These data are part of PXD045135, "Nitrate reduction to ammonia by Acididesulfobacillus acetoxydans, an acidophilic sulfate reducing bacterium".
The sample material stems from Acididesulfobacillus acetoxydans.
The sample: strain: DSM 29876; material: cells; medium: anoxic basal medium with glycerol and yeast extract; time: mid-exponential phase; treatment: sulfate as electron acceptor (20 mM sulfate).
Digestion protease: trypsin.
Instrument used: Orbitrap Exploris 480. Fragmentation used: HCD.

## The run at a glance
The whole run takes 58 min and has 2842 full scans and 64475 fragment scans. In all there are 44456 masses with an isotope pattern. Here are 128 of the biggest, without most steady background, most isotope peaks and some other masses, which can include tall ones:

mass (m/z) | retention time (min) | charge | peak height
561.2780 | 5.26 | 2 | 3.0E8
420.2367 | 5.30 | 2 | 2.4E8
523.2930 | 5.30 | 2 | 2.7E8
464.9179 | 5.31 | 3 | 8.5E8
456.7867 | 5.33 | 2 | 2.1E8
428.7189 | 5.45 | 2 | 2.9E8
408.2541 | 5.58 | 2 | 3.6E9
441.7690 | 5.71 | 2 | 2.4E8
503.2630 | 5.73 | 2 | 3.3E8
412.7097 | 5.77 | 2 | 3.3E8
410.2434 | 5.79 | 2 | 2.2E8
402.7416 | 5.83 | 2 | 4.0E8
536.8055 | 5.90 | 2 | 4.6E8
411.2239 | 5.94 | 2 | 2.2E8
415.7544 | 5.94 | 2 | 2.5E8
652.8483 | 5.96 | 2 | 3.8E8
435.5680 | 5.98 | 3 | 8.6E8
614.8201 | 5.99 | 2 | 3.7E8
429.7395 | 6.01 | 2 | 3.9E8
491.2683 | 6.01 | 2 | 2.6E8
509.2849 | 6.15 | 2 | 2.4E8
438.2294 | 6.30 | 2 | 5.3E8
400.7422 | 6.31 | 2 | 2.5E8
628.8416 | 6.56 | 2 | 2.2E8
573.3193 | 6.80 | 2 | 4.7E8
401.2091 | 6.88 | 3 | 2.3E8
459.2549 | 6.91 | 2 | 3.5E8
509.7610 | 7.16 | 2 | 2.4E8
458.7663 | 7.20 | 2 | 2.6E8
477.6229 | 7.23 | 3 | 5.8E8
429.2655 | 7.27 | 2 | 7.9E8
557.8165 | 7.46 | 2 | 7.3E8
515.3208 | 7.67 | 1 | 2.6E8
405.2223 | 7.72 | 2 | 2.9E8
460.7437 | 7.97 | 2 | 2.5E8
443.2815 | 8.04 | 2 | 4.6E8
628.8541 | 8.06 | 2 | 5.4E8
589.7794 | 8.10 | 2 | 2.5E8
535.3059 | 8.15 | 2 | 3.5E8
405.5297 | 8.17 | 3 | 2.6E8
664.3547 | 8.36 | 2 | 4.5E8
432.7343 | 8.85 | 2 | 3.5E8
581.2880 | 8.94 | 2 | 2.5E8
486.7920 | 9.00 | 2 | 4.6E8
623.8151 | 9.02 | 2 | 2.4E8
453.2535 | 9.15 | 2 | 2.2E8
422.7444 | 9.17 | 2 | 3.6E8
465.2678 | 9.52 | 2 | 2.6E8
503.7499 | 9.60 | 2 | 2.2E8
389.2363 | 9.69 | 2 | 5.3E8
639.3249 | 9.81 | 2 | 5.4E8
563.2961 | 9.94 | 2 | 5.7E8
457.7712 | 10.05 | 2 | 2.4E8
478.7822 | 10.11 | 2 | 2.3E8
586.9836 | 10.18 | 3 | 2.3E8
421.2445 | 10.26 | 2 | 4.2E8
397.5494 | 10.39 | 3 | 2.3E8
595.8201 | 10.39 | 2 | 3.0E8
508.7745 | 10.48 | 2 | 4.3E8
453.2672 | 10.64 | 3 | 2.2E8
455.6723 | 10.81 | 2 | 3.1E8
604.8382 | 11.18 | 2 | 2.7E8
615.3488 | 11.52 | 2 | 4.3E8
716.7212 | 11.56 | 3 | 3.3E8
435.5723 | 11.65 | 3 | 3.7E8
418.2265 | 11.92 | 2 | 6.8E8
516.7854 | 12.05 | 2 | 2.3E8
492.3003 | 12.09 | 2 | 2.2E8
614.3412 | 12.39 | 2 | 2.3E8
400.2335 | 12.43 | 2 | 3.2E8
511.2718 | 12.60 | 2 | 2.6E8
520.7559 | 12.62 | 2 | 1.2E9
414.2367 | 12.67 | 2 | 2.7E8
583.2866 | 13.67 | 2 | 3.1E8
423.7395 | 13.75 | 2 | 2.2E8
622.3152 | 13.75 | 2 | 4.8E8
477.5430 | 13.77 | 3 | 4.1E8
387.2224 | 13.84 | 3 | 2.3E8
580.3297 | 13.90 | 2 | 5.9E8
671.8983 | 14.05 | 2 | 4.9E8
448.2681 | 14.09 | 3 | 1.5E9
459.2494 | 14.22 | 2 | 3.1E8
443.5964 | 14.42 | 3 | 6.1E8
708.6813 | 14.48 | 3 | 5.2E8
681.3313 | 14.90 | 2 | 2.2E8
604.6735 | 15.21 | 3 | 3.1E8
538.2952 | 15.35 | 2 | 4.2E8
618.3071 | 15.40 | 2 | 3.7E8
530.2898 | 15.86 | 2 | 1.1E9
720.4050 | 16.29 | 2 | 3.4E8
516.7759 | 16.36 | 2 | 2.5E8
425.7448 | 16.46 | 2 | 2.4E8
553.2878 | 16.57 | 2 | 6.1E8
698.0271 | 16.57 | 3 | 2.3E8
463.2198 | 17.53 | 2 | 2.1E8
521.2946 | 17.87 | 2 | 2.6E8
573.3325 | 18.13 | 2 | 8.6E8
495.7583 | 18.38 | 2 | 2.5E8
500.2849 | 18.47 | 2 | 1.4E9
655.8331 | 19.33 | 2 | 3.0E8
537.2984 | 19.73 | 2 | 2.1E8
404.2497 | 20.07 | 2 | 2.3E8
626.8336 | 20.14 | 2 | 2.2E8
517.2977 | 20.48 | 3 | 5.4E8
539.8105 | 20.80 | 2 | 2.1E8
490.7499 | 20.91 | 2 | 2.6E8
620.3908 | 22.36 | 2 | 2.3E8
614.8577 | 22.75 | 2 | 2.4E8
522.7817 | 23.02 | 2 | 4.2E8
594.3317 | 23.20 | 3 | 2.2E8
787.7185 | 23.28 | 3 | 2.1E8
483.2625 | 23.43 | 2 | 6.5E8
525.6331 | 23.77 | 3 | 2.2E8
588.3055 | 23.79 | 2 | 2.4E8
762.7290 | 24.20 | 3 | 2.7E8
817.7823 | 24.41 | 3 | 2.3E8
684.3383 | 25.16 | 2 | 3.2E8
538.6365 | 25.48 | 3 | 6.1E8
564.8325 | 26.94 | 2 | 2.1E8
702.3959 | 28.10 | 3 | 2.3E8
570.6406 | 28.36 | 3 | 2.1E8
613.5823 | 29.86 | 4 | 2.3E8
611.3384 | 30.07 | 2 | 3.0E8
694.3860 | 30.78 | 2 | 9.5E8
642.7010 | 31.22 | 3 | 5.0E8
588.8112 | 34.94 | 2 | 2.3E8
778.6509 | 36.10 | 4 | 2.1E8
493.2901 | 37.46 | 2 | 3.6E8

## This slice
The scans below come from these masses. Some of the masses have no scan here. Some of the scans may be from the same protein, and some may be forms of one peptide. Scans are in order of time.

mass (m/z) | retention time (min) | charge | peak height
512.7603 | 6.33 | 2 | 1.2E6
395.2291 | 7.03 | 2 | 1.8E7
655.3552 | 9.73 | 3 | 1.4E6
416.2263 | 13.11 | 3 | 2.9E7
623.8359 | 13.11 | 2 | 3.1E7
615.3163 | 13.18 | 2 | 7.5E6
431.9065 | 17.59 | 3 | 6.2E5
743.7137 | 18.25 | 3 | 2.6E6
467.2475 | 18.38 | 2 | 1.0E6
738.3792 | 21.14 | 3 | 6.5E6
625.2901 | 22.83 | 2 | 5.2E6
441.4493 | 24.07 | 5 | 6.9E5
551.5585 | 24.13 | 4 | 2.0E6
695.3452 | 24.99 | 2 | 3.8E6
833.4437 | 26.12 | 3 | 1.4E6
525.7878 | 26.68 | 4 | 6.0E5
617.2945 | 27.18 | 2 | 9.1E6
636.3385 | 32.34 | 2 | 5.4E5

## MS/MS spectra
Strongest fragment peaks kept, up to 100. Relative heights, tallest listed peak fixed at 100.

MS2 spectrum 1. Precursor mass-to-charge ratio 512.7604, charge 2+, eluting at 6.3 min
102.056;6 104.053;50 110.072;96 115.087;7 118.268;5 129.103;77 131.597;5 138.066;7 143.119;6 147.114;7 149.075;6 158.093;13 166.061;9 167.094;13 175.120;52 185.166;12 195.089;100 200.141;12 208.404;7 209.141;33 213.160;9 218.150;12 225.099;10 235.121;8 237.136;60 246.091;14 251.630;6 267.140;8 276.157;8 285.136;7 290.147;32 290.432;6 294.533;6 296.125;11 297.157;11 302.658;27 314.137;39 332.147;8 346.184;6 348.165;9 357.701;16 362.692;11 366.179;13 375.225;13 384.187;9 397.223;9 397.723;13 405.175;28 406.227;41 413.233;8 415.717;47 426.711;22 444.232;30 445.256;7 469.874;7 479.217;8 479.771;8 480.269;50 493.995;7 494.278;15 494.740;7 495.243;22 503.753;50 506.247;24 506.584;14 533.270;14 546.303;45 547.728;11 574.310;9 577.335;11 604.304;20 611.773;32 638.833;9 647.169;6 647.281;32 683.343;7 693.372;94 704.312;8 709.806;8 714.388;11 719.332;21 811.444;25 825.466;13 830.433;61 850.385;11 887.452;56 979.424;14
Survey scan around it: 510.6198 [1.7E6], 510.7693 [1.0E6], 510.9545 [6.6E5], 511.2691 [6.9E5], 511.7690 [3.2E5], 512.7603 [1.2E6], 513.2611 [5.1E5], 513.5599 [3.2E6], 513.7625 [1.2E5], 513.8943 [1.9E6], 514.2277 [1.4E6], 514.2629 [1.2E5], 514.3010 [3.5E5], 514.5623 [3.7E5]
Peak labels:
y1: 175.120
y3: 346.184
y4: 445.256
y5: 546.303
y6: 693.372
y7: 830.433
y7++: 415.717
y8: 887.452
y8++: 444.232
b2: 195.089
b3: 332.147
b4: 479.217
y1-NH3: 158.093
b3-H2O: 314.137
a2: 167.094
parent-H2O++: 503.753
int(HF): 285.136
immonium H: 110.072
Ranked matches:
* HGHFTVNGR, 0.99
Source protein: Small ribosomal subunit protein uS4 (rpsD, A0A8S0XVB0)
Likely interfering peptide: MNAKDEMDAKDDR, 3+, precursor 513.56. Ions: b2 246.091, y2 290.147, y3 405.175, y4 533.270, y5 604.304, y6 719.332, y8 979.424

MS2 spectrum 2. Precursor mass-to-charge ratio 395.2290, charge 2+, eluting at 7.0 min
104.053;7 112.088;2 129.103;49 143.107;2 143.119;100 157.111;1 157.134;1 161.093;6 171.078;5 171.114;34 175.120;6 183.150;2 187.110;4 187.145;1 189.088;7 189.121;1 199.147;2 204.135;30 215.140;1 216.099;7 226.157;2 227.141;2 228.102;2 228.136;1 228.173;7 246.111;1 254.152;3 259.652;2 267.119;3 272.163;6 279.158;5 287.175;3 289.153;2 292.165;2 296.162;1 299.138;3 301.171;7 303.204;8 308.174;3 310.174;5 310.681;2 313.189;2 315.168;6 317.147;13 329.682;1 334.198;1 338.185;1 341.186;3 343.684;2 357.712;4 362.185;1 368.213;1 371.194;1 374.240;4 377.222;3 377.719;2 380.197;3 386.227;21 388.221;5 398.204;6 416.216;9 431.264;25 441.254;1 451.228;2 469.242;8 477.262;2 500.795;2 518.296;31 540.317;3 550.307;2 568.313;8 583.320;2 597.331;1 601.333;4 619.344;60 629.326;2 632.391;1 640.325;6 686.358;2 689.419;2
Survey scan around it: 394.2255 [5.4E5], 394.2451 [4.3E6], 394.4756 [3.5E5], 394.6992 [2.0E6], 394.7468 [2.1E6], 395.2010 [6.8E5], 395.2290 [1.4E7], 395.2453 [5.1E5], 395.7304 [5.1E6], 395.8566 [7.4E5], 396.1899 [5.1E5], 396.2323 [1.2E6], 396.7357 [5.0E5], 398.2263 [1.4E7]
Peak labels:
y2: 204.135
y3: 303.204
y4: 374.240
y5: 431.264
y6: 518.296
y6++: 259.652
y7: 619.344
y7++: 310.174
b2: 171.114
b3: 272.163
b5: 416.216
b8++: 357.712
y2-NH3: 187.110
y7-H2O: 601.333
y7-H2O++: 301.171
b3-H2O: 254.152
b4-H2O: 341.186
b5-H2O: 398.204
b6-H2O: 469.242
b7-H2O: 568.313
a2: 143.119
a5: 388.221
parent-H2O++: 386.227
int(TS-CO): 161.093
int(TS-H2O): 171.078
int(LT-CO): 187.145
int(TS): 189.088
int(LT): 215.140
int(SGA): 216.099
int(GAV): 228.136
int(VK): 228.173
int(TSG): 246.111
int(SGAV): 315.168
int(TSGA): 317.147
Ranked matches:
* GLTSGAVKG, 0.99
Source protein: Binding-protein-dependent transport system inner membrane component (DEACI_1309, A0A8S0XB19)

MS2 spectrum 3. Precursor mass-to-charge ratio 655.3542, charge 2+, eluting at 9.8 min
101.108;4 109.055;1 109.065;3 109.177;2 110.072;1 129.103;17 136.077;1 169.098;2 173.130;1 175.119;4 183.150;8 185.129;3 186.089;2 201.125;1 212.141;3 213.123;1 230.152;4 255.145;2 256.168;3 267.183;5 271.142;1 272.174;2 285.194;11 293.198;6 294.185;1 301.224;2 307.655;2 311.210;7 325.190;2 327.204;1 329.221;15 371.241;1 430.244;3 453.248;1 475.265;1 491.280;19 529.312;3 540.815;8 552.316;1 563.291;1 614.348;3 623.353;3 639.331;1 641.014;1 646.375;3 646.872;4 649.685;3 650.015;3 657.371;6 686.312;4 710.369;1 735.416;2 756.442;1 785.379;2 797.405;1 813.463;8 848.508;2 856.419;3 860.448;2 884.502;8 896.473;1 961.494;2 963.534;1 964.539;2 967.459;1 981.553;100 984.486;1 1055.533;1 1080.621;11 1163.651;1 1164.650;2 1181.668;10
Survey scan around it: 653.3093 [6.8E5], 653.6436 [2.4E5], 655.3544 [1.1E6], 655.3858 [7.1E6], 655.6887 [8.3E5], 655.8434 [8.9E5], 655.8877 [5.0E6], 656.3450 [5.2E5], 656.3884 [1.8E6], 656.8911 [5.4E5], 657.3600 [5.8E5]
Peak labels:
y1: 175.119
y4: 475.265
y6: 735.416
y7: 848.508
b8: 963.534
parent-CH4SO++: 623.353
immonium K: 101.108
Ranked matches:
* EGM[Oxidation]KLFLKGDR, 0.90
Source protein: Small ribosomal subunit protein uS4 (rpsD, A0A8S0XVB0)
Likely interfering peptide: KTVPAGVQVSAPR, 2+, precursor 655.38. Ions: b2 230.152, y2 272.174, b3 329.221, y4 430.244, y5 529.312, y6 657.371, y7 756.442, y8 813.463, y9 884.502, y10 981.553, y11 1080.621, y12 1181.668

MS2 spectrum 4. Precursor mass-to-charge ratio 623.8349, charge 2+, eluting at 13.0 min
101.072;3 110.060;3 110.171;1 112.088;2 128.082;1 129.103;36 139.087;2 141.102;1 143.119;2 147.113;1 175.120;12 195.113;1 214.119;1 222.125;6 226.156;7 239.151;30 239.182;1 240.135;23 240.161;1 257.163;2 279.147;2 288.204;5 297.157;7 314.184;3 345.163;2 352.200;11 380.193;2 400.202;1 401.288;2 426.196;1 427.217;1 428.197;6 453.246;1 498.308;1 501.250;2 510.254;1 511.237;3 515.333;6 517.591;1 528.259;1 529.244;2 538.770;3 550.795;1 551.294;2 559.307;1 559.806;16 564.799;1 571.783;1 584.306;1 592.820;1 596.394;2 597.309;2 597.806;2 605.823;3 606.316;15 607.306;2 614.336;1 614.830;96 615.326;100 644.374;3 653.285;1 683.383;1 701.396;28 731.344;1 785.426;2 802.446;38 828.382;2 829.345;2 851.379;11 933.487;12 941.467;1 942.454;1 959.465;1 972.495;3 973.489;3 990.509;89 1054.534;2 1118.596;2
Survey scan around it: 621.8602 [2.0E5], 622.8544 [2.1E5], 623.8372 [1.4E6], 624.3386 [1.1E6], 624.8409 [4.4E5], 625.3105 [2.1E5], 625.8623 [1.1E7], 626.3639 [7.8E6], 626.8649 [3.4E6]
Peak labels:
y1: 175.120
y2: 288.204
y3: 401.288
y4: 515.333
y5: 644.374
y6: 701.396
y7: 802.446
y8: 933.487
y9: 990.509
y10: 1118.596
y10++: 559.806
b2: 257.163
b3: 314.184
b9: 959.465
y4-NH3: 498.308
y6-H2O: 683.383
y7-NH3: 785.426
y9-H2O: 972.495
y9-NH3: 973.489
y10-H2O++: 550.795
y10-NH3++: 551.294
b2-H2O: 239.151
b2-NH3: 240.135
b3-NH3: 297.157
b4-H2O: 427.217
b4-NH3: 428.197
b5-H2O: 528.259
b5-NH3: 529.244
b10-H2O: 1054.534
a1: 101.072
parent-H2O++: 614.830
parent-NH3++: 615.326
immonium R-NH3: 112.088
Ranked matches:
* QKGMTGENLLR, 0.99
Source protein: Small ribosomal subunit protein uS4 (rpsD, A0A8S0XVB0)

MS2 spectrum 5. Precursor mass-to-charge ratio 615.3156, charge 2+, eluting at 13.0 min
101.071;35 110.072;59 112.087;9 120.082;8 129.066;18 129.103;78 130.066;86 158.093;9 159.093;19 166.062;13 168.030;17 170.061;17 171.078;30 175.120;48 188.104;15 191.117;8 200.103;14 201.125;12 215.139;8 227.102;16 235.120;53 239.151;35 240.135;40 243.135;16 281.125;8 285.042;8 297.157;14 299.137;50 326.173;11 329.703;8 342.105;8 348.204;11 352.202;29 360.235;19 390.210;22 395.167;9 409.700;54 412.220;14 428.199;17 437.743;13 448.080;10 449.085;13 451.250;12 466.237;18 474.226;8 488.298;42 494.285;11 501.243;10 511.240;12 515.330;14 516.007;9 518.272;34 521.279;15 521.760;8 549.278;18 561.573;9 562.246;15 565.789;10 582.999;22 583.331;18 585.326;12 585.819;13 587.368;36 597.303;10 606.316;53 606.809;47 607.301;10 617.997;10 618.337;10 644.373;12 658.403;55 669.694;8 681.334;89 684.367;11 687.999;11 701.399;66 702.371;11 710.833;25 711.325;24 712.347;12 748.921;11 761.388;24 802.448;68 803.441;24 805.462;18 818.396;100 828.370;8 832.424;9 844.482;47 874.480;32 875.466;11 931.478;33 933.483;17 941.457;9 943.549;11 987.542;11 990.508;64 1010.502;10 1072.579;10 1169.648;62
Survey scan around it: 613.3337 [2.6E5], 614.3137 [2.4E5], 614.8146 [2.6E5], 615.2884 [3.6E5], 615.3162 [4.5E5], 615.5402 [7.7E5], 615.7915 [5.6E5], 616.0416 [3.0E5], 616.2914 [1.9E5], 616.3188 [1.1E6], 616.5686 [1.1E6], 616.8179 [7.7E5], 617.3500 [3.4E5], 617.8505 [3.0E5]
Relative to scan 4, the neutral mass is about 17.04 Da lighter. Recurring here: that scan's y1, y4, y5, y6, y7, y8 and y9.
Peak labels:
y1: 175.120
y4: 515.330
y5: 644.373
y6: 701.399
y7: 802.448
y8: 933.483
y9: 990.508
b2: 240.135
b3: 297.157
b4: 428.199
y1-NH3: 158.093
y6-NH3: 684.367
b5-H2O: 511.240
parent-H2O++: 606.316
parent-NH3++: 606.809
immonium Q: 101.071
immonium R-NH3: 112.087
Ranked matches:
* [Gln->pyro-Glu]-QKGMTGENLLR, 0.90
Source protein: Small ribosomal subunit protein uS4 (rpsD, A0A8S0XVB0)

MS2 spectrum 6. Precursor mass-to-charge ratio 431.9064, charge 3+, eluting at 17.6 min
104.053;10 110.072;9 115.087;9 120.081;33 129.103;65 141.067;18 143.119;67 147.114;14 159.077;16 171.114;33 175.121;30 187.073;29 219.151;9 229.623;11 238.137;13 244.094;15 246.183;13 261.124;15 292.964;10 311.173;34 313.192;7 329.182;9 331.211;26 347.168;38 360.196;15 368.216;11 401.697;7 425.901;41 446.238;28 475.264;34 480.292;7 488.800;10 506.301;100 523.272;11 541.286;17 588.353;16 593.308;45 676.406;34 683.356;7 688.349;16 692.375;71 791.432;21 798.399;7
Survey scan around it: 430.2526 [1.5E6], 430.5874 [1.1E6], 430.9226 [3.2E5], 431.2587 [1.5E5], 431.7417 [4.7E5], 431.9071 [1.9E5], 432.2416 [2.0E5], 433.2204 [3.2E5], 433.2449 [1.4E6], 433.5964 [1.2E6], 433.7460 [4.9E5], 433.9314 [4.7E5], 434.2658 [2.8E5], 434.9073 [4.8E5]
Peak labels:
y1: 175.121
y3: 347.168
y4: 475.264
y4++: 238.137
y5: 588.353
y6++: 368.216
y8++: 488.800
b2: 187.073
y4-NH3++: 229.623
y8-NH3++: 480.292
b5-H2O: 541.286
b6-H2O: 688.349
a2: 159.077
parent-H2O+++: 425.901
immonium M: 104.053
immonium F: 120.081
Ranked matches:
* EGMKLFLKGDR, 0.99
Source protein: Small ribosomal subunit protein uS4 (rpsD, A0A8S0XVB0)

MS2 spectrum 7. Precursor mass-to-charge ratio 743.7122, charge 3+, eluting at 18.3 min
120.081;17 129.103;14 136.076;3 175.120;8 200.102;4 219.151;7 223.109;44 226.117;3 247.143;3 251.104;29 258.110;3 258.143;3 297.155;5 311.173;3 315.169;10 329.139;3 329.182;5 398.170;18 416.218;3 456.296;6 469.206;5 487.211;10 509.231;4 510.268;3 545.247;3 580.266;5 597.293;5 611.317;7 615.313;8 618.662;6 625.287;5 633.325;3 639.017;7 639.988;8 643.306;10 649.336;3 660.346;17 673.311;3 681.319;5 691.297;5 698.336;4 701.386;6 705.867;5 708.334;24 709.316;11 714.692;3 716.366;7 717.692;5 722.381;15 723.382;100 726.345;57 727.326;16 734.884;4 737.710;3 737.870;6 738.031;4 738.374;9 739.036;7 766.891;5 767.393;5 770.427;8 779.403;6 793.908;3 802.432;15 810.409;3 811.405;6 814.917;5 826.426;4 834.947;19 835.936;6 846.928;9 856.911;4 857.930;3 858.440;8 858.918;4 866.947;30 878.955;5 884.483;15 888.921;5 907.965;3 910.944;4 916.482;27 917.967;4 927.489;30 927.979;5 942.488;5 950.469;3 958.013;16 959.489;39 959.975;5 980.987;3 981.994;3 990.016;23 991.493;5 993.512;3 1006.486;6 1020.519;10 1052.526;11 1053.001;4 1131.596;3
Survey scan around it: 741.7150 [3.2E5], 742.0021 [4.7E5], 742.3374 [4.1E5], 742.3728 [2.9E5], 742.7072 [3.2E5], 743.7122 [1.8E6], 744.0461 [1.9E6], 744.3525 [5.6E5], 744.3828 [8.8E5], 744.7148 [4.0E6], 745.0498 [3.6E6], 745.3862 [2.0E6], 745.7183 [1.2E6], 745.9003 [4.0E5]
Relative to scan 4, the neutral mass is about 982.46 Da heavier. The peaks in common include that scan's y1, y6 and y7.
Peak labels:
y1: 175.120
y6: 701.386
y7: 802.432
y9: 1006.486
y13++: 766.891
y15++: 866.947
y16++: 916.482
y16+++: 611.317
y17++: 990.016
y17+++: 660.346
y18+++: 714.692
b2: 251.104
b3: 398.170
y14-NH3++: 793.908
y15-CH4SO++: 834.947
y15-H2O++: 857.930
y15-NH3++: 858.440
y16-CH4SO++: 884.483
y16-NH3++: 907.965
y17-CH4SO++: 958.013
y17-H2O++: 980.987
a2: 223.109
parent-H2O+++: 737.710
parent-NH3+++: 738.031
immonium F: 120.081
immonium Y: 136.076
y13++ iso1: 767.393
Ranked matches:
* SYFVEANRQKGM[Oxidation]TGENLLR, 0.90
Source protein: Small ribosomal subunit protein uS4 (rpsD, A0A8S0XVB0)

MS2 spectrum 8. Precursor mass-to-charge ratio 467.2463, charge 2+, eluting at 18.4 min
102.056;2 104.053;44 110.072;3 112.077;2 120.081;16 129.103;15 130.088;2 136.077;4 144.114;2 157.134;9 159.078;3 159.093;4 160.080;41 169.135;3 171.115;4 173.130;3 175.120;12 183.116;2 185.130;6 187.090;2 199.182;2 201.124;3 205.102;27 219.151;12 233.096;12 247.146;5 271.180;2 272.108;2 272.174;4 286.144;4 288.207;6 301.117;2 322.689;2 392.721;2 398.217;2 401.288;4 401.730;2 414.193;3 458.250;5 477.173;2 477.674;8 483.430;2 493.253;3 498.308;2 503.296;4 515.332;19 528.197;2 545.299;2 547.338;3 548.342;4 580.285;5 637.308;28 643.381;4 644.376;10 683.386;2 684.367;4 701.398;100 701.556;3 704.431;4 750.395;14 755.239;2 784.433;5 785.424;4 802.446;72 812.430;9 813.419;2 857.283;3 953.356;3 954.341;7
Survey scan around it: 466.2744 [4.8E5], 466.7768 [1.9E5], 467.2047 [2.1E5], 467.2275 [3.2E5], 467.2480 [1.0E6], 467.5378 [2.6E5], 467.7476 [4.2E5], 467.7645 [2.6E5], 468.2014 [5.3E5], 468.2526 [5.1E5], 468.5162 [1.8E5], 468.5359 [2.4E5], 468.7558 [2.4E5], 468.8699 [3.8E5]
Relative to scan 4, this peptide measures about 313.18 Da lighter. Recurring here: scan 4's y1, y2, y3, y4, y5, y6 and y7.
Peak labels:
y1: 175.120
y2: 288.207
y3: 401.288
y4: 515.332
y5: 644.376
y5++: 322.689
y6: 701.398
y7: 802.446
y7++: 401.730
b2: 233.096
y2-NH3: 271.180
y4-NH3: 498.308
y6-H2O: 683.386
y6-NH3: 684.367
y7-H2O: 784.433
y7-NH3: 785.424
y7-H2O++: 392.721
b3-H2O: 272.108
a2: 205.102
int(TG): 159.078
int(GEN): 301.117
immonium E: 102.056
immonium M: 104.053
Ranked matches:
* MTGENLLR, 0.99
Source protein: Small ribosomal subunit protein uS4 (rpsD, A0A8S0XVB0)

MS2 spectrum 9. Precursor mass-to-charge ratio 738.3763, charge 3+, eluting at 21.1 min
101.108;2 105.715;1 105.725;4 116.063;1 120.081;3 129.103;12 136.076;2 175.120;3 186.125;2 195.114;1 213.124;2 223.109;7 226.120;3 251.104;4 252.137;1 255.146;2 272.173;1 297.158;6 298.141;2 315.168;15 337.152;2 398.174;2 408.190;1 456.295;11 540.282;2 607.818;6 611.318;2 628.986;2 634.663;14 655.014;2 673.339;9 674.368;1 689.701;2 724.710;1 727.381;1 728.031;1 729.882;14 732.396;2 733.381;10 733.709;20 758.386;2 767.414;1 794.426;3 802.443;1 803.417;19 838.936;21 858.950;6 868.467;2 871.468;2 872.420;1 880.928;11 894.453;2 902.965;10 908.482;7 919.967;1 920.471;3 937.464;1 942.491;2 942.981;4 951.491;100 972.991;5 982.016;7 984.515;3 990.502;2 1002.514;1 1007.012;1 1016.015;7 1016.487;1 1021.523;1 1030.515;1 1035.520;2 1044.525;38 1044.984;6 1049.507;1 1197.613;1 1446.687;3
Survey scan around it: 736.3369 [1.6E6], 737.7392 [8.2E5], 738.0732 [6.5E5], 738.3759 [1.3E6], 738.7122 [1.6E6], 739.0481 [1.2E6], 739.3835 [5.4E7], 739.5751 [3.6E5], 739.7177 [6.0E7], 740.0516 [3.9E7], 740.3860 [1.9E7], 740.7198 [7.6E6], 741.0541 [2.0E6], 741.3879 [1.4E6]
Against scan 7, the neutral mass is about 16.01 Da lighter. Shared peaks include scan 7's b2, b3, y1 and y7. Shifted by that mass, divided by the ion's charge: that scan's y15++ to 858.950, y16++ to 908.482, y17++ to 982.016, y17+++ to 655.014.
Peak labels:
y1: 175.120
y7: 802.443
y9: 990.502
y14++: 794.426
y15++: 858.950
y16++: 908.482
y17++: 982.016
y17+++: 655.014
b2: 251.104
b3: 398.174
a2: 223.109
immonium K: 101.108
immonium F: 120.081
immonium Y: 136.076
Ranked matches:
* SYFVEANRQKGMTGENLLR, 0.90
Source protein: Small ribosomal subunit protein uS4 (rpsD, A0A8S0XVB0)
Likely interfering peptide: KGEPQAFLMGNSATGRDLAPR, 3+, precursor 739.38. Ions: b2 186.125, y2 272.173, b3 315.168, y4 456.295, b5 540.282, b6 611.318, b7 758.386, b8 871.468, b9 1002.514

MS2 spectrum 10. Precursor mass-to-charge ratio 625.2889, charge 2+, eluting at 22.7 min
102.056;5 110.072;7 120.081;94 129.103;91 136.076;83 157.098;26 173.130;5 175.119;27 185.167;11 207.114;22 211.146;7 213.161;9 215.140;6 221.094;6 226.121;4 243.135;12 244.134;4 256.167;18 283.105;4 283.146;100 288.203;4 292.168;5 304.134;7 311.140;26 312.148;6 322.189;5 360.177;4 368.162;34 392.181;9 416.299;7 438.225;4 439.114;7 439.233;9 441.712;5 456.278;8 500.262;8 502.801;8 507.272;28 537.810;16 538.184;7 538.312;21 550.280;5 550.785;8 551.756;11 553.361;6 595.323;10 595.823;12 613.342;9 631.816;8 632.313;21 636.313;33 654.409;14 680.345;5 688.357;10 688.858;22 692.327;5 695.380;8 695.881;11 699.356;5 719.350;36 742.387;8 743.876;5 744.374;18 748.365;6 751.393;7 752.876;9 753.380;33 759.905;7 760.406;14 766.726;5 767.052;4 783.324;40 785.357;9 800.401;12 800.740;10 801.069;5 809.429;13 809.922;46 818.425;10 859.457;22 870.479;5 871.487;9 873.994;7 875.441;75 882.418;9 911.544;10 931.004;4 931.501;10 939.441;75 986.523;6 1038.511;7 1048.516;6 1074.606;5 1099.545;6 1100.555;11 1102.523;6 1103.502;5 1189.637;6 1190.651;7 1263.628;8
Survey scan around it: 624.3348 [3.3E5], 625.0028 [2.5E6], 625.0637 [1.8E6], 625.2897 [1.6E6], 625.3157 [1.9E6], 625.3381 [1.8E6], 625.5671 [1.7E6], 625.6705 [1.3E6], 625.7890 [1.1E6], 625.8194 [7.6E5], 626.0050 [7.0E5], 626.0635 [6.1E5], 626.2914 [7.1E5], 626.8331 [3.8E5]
Peak labels:
y1: 175.119
y2: 322.189
y4: 507.272
y5: 636.313
y6++: 392.181
y7: 882.418
y7++: 441.712
y8: 939.441
y9++: 551.756
b2: 311.140
b3: 368.162
y6-CH4SO: 719.350
y6-CH4SO++: 360.177
y7-CH4SO: 818.425
y8-CH4SO: 875.441
y9-CH4SO: 1038.511
a2: 283.146
int(GVM[Oxidation]): 304.134
immonium E: 102.056
immonium F: 120.081
immonium Y: 136.076
Ranked matches:
* FYGVM[Oxidation]EGQFR, 0.99
Source protein: Small ribosomal subunit protein uS4 (rpsD, A0A8S0XVB0)
Likely interfering peptide: GVVLELYNDKELSHTR, 3+, precursor 625.00. Ions: b2 157.098, b3 256.167, y4 500.262, y5 613.342, y6 742.387, y7 870.479

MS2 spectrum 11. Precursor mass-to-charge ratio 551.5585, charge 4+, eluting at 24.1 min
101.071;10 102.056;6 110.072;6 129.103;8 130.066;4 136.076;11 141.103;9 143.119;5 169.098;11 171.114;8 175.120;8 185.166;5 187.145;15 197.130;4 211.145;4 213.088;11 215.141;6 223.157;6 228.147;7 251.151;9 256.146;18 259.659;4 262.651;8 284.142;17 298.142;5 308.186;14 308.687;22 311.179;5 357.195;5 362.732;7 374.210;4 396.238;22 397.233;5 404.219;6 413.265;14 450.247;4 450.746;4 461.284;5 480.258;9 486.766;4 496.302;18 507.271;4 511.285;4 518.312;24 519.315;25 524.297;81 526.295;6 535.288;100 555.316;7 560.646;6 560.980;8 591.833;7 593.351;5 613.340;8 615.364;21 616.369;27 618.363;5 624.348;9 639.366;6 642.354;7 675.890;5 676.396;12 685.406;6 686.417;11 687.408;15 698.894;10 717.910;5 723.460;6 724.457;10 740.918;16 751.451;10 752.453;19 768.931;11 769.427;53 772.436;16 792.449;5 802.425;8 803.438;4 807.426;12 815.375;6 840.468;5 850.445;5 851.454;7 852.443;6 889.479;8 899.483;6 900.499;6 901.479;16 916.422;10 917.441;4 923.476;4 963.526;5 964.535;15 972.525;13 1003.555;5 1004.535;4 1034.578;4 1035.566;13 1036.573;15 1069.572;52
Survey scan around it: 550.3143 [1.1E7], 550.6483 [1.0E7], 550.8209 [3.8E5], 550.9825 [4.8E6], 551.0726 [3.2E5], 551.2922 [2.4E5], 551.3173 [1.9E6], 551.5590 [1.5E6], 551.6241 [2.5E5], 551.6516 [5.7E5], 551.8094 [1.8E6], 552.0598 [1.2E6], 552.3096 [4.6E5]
Peak labels:
y6: 685.406
y7: 772.436
y8: 901.479
y9: 972.525
y9++: 486.766
y10: 1069.572
y10++: 535.288
y10+++: 357.195
y11++: 591.833
y12++: 642.354
y13++: 698.894
y15++: 840.468
y15+++: 560.646
b2: 228.147
b4: 396.238
b5: 524.297
b5++: 262.651
b6++: 311.179
b7: 807.426
b7++: 404.219
b9++: 511.285
b18++: 964.535
y1-H2O: 129.103
b5-NH3: 507.271
b9-H2O: 1003.555
b9-NH3: 1004.535
a5: 496.302
int(PAE): 298.142
immonium Q: 101.071
immonium E: 102.056
y15+++ iso1: 560.980
Ranked matches:
* RAPAQPWLTIPAESGVRPEK, 0.99
Source protein: Ribonuclease TTHA0252 (DEACI_2522, A0A8S0WGF7)
Likely interfering peptide: LGEVRPVPDAPPFVR, 3+, precursor 550.31. Ions: b2 171.114, y1 175.120, y4 518.312, y5 615.364, b7 751.451, b9 963.526

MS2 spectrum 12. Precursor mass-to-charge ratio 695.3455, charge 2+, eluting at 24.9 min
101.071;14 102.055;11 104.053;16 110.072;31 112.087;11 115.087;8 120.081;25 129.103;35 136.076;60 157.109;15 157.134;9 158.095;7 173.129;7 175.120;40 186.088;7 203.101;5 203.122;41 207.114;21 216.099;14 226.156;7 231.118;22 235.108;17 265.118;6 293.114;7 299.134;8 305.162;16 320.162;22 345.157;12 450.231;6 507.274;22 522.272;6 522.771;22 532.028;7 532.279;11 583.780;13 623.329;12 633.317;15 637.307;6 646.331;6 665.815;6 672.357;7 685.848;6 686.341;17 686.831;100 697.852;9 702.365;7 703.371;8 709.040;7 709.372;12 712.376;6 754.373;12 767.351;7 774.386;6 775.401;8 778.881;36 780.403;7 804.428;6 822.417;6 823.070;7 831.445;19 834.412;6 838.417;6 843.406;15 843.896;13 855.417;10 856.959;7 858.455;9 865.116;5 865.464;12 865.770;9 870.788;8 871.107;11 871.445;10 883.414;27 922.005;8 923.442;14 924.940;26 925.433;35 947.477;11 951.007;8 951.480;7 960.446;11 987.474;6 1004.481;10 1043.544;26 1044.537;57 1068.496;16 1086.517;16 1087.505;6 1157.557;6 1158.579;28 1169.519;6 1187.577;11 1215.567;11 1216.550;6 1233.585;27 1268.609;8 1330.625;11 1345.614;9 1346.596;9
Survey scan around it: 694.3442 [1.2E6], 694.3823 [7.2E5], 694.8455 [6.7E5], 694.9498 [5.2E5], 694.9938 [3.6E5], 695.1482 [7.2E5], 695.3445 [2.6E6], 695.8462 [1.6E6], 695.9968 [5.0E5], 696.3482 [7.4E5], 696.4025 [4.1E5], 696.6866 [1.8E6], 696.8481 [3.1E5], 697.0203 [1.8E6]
Peak labels:
y1: 175.120
y4: 507.274
y6: 767.351
y8: 923.442
y9: 1086.517
y10: 1233.585
b5: 623.329
b6: 754.373
b7: 883.414
b9: 1068.496
b10: 1215.567
y1-H2O: 157.109
y1-NH3: 158.095
y2-NH3: 305.162
y10-NH3: 1216.550
a7: 855.417
a10: 1187.577
parent-H2O++: 686.341
parent-NH3++: 686.831
int(YGV): 320.162
immonium Q: 101.071
immonium E: 102.055
immonium M: 104.053
immonium R-NH3: 112.087
immonium F: 120.081
immonium Y: 136.076
Ranked matches:
* RFYGVMEGQFR, 0.99
Source protein: Small ribosomal subunit protein uS4 (rpsD, A0A8S0XVB0)

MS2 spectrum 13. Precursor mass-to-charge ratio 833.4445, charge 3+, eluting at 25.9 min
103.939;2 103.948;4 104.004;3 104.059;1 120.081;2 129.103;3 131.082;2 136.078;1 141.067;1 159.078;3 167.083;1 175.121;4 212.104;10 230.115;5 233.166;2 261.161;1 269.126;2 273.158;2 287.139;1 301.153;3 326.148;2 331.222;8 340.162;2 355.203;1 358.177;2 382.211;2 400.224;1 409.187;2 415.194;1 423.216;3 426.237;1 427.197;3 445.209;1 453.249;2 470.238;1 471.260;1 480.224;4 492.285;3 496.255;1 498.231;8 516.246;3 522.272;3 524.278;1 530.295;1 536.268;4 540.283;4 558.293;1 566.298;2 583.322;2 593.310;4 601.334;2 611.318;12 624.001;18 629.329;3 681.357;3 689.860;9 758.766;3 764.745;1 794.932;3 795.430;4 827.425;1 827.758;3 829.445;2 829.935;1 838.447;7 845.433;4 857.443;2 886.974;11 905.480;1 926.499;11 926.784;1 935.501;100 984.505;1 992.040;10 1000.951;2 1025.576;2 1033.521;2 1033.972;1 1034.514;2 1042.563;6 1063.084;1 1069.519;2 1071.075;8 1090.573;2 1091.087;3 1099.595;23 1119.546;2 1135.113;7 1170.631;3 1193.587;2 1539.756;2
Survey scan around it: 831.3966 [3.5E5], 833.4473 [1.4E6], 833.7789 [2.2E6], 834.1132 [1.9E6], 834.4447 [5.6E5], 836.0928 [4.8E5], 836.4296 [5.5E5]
Peak labels:
y1: 175.121
y2: 331.222
y8: 845.433
y8++: 423.216
y10++: 536.268
y13++: 689.860
y15++: 794.932
y16++: 838.447
y17++: 886.974
y18++: 935.501
y19++: 992.040
y20++: 1042.563
y21++: 1071.075
y22++: 1099.595
y23++: 1135.113
y24++: 1170.631
b2: 159.078
b3: 230.115
b4: 301.153
b5: 358.177
b6: 415.194
b7: 516.246
b8: 629.329
y13-NH3++: 681.357
y16-H2O++: 829.445
y16-NH3++: 829.935
y18-H2O++: 926.499
y22-H2O++: 1090.573
y22-NH3++: 1091.087
b2-H2O: 141.067
b3-H2O: 212.104
b5-H2O: 340.162
b7-H2O: 498.231
b8-H2O: 611.318
a2: 131.082
a4: 273.158
a8: 601.334
parent-H2O+++: 827.425
parent-NH3+++: 827.758
int(SAAG): 287.139
int(PPSPL): 492.285
y15++ iso1: 795.430
Ranked matches:
* ASAAGGTLPPSPLPPLPEPGGSTDRR, 0.99
Source protein: Ribonuclease TTHA0252 (DEACI_2522, A0A8S0WGF7)

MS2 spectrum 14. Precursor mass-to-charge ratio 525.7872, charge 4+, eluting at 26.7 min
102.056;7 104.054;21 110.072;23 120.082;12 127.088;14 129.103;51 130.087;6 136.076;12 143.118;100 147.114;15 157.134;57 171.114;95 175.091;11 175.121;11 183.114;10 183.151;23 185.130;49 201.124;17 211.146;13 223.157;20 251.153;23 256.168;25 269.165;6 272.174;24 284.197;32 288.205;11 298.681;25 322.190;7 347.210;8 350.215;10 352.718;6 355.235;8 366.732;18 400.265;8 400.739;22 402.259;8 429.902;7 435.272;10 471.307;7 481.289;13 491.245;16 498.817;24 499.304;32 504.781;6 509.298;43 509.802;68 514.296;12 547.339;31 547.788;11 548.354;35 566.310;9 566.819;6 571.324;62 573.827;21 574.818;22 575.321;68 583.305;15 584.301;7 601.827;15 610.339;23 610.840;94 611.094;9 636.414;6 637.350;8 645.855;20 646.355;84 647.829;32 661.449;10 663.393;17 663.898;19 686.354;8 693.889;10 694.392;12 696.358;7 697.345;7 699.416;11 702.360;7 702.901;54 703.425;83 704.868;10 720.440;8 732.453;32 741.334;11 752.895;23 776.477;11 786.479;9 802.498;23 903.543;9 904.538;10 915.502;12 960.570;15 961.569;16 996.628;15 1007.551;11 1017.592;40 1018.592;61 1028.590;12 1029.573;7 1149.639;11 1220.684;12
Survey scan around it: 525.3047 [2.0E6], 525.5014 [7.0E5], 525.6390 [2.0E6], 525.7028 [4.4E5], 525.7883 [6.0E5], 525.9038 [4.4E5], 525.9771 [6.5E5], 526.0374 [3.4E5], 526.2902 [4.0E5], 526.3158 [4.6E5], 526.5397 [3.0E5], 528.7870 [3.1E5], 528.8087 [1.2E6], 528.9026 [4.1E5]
Peak labels:
y1: 175.121
y3: 402.259
y8++: 491.245
y9++: 547.788
y10++: 583.305
y11++: 647.829
y13++: 752.895
b5: 499.304
b6++: 298.681
b7++: 347.210
b5-H2O: 481.289
a5: 471.307
immonium E: 102.056
immonium Y: 136.076
Ranked matches:
* TRAGLPPLEAIYTAEDARR, 0.90
Source protein: Ribonuclease TTHA0252 (DEACI_2522, A0A8S0WGF7)
Likely interfering peptide: AVLAAMGGTVGVFKPR, 3+, precursor 525.30. Ions: b2 171.114, y2 272.174, b3 284.197, b4 355.235, y4 547.339, y7 802.498, y9 960.570, y10 1017.592

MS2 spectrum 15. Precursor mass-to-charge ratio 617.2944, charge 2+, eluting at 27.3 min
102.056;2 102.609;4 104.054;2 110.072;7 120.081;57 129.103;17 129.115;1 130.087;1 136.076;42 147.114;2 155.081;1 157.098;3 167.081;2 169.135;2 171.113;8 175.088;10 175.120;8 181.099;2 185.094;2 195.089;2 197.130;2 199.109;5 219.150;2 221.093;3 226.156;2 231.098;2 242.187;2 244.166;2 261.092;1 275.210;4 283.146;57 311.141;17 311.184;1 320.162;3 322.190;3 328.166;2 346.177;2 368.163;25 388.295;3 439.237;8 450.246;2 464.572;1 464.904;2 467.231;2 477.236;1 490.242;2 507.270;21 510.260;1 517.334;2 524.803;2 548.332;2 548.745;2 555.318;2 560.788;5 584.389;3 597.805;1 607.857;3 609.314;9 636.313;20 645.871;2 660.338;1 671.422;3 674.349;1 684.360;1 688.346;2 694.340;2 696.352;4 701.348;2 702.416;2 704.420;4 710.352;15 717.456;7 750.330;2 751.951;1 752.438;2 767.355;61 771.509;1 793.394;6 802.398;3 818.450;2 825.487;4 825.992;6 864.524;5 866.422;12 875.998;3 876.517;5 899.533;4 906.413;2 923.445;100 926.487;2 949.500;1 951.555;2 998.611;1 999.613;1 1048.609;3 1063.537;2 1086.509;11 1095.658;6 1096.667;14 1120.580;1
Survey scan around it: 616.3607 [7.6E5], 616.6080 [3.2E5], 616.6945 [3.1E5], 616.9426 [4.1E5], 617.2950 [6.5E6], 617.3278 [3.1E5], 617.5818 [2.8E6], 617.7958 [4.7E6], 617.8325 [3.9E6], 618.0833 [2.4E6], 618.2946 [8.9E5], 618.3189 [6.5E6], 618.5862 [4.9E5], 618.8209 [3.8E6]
Compared with scan 10, this peptide measures about 15.99 Da lighter. Recurring here: that scan's b2, b3, y1, y2, y4 and y5. Moved by the same mass: scan 10's y7 to 866.422, y8 to 923.445.
Peak labels:
y1: 175.120
y2: 322.190
y3: 450.246
y4: 507.270
y5: 636.313
y6: 767.355
y7: 866.422
y8: 923.445
y9: 1086.509
b2: 311.141
b3: 368.163
b4: 467.231
y4-NH3: 490.242
y6-NH3: 750.330
y8-NH3: 906.413
a2: 283.146
a4: 439.237
int(GV-CO): 129.103
int(GV): 157.098
int(YG): 221.093
int(ME): 261.092
int(YGV): 320.162
immonium E: 102.056
immonium M: 104.054
immonium F: 120.081
immonium R: 129.115
immonium Y: 136.076
Ranked matches:
* FYGVMEGQFR, 0.99
Source protein: Small ribosomal subunit protein uS4 (rpsD, A0A8S0XVB0)

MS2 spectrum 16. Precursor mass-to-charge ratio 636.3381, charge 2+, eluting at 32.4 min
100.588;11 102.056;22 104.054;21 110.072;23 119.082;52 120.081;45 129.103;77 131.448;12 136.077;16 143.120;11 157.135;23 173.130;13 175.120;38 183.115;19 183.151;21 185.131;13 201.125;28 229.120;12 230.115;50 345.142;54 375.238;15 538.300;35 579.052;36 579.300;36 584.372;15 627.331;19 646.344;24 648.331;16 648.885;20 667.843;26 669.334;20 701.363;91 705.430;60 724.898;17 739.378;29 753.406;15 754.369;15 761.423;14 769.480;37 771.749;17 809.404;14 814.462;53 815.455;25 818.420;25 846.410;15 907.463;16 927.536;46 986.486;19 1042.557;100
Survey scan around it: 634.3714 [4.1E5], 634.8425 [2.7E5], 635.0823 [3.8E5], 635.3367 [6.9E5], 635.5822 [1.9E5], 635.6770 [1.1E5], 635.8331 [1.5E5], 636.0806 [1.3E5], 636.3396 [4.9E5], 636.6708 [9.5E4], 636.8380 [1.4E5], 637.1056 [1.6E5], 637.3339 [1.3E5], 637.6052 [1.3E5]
Peak labels:
y1: 175.120
y3: 375.238
y4: 538.300
y5: 701.363
y7: 927.536
y8: 1042.557
b2: 230.115
b3: 345.142
parent-H2O++: 627.331
immonium Y: 136.077
Ranked matches:
* TQDLLYYISR, 0.99
Source protein: Ribonuclease TTHA0252 (DEACI_2522, A0A8S0WGF7)

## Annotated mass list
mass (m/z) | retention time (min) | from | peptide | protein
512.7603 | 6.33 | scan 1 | HGHFTVNGR | rpsD
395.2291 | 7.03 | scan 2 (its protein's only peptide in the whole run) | GLTSGAVKG | Binding-protein-dependent transport system inner membrane component (A0A8S0XB19) (rests on one peptide)
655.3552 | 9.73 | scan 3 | EGM[Oxidation]KLFLKGDR | rpsD
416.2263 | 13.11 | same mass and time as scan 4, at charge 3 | QKGMTGENLLR | rpsD
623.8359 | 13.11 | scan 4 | QKGMTGENLLR | rpsD
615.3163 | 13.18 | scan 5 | [Gln->pyro-Glu]-QKGMTGENLLR | rpsD
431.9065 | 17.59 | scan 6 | EGMKLFLKGDR | rpsD
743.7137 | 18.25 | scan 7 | SYFVEANRQKGM[Oxidation]TGENLLR | rpsD
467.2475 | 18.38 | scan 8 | MTGENLLR | rpsD
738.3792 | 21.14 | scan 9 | SYFVEANRQKGMTGENLLR | rpsD
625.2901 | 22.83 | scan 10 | FYGVM[Oxidation]EGQFR | rpsD
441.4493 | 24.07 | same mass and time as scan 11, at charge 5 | RAPAQPWLTIPAESGVRPEK | Ribonuclease TTHA0252 (A0A8S0WGF7)
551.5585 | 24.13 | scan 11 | RAPAQPWLTIPAESGVRPEK | Ribonuclease TTHA0252 (A0A8S0WGF7)
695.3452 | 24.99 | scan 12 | RFYGVMEGQFR | rpsD
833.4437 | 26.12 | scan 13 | ASAAGGTLPPSPLPPLPEPGGSTDRR | Ribonuclease TTHA0252 (A0A8S0WGF7)
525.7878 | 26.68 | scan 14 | TRAGLPPLEAIYTAEDARR | Ribonuclease TTHA0252 (A0A8S0WGF7)
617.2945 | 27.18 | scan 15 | FYGVMEGQFR | rpsD
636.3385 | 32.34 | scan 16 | TQDLLYYISR | Ribonuclease TTHA0252 (A0A8S0WGF7)

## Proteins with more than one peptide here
- Scans 1, 3, 4, 5, 6, 7, 8, 9, 10, 12 and 15: 7 peptides of Small ribosomal subunit protein uS4 (rpsD, A0A8S0XVB0). These scans cover residues 15-25, 66-95 and 123-131 of its 209 residues.
- Scans 11, 13, 14 and 16: 4 peptides of Ribonuclease TTHA0252 (DEACI_2522, A0A8S0WGF7). These scans cover residues 115-133, 253-262 and 470-515 of its 568 residues.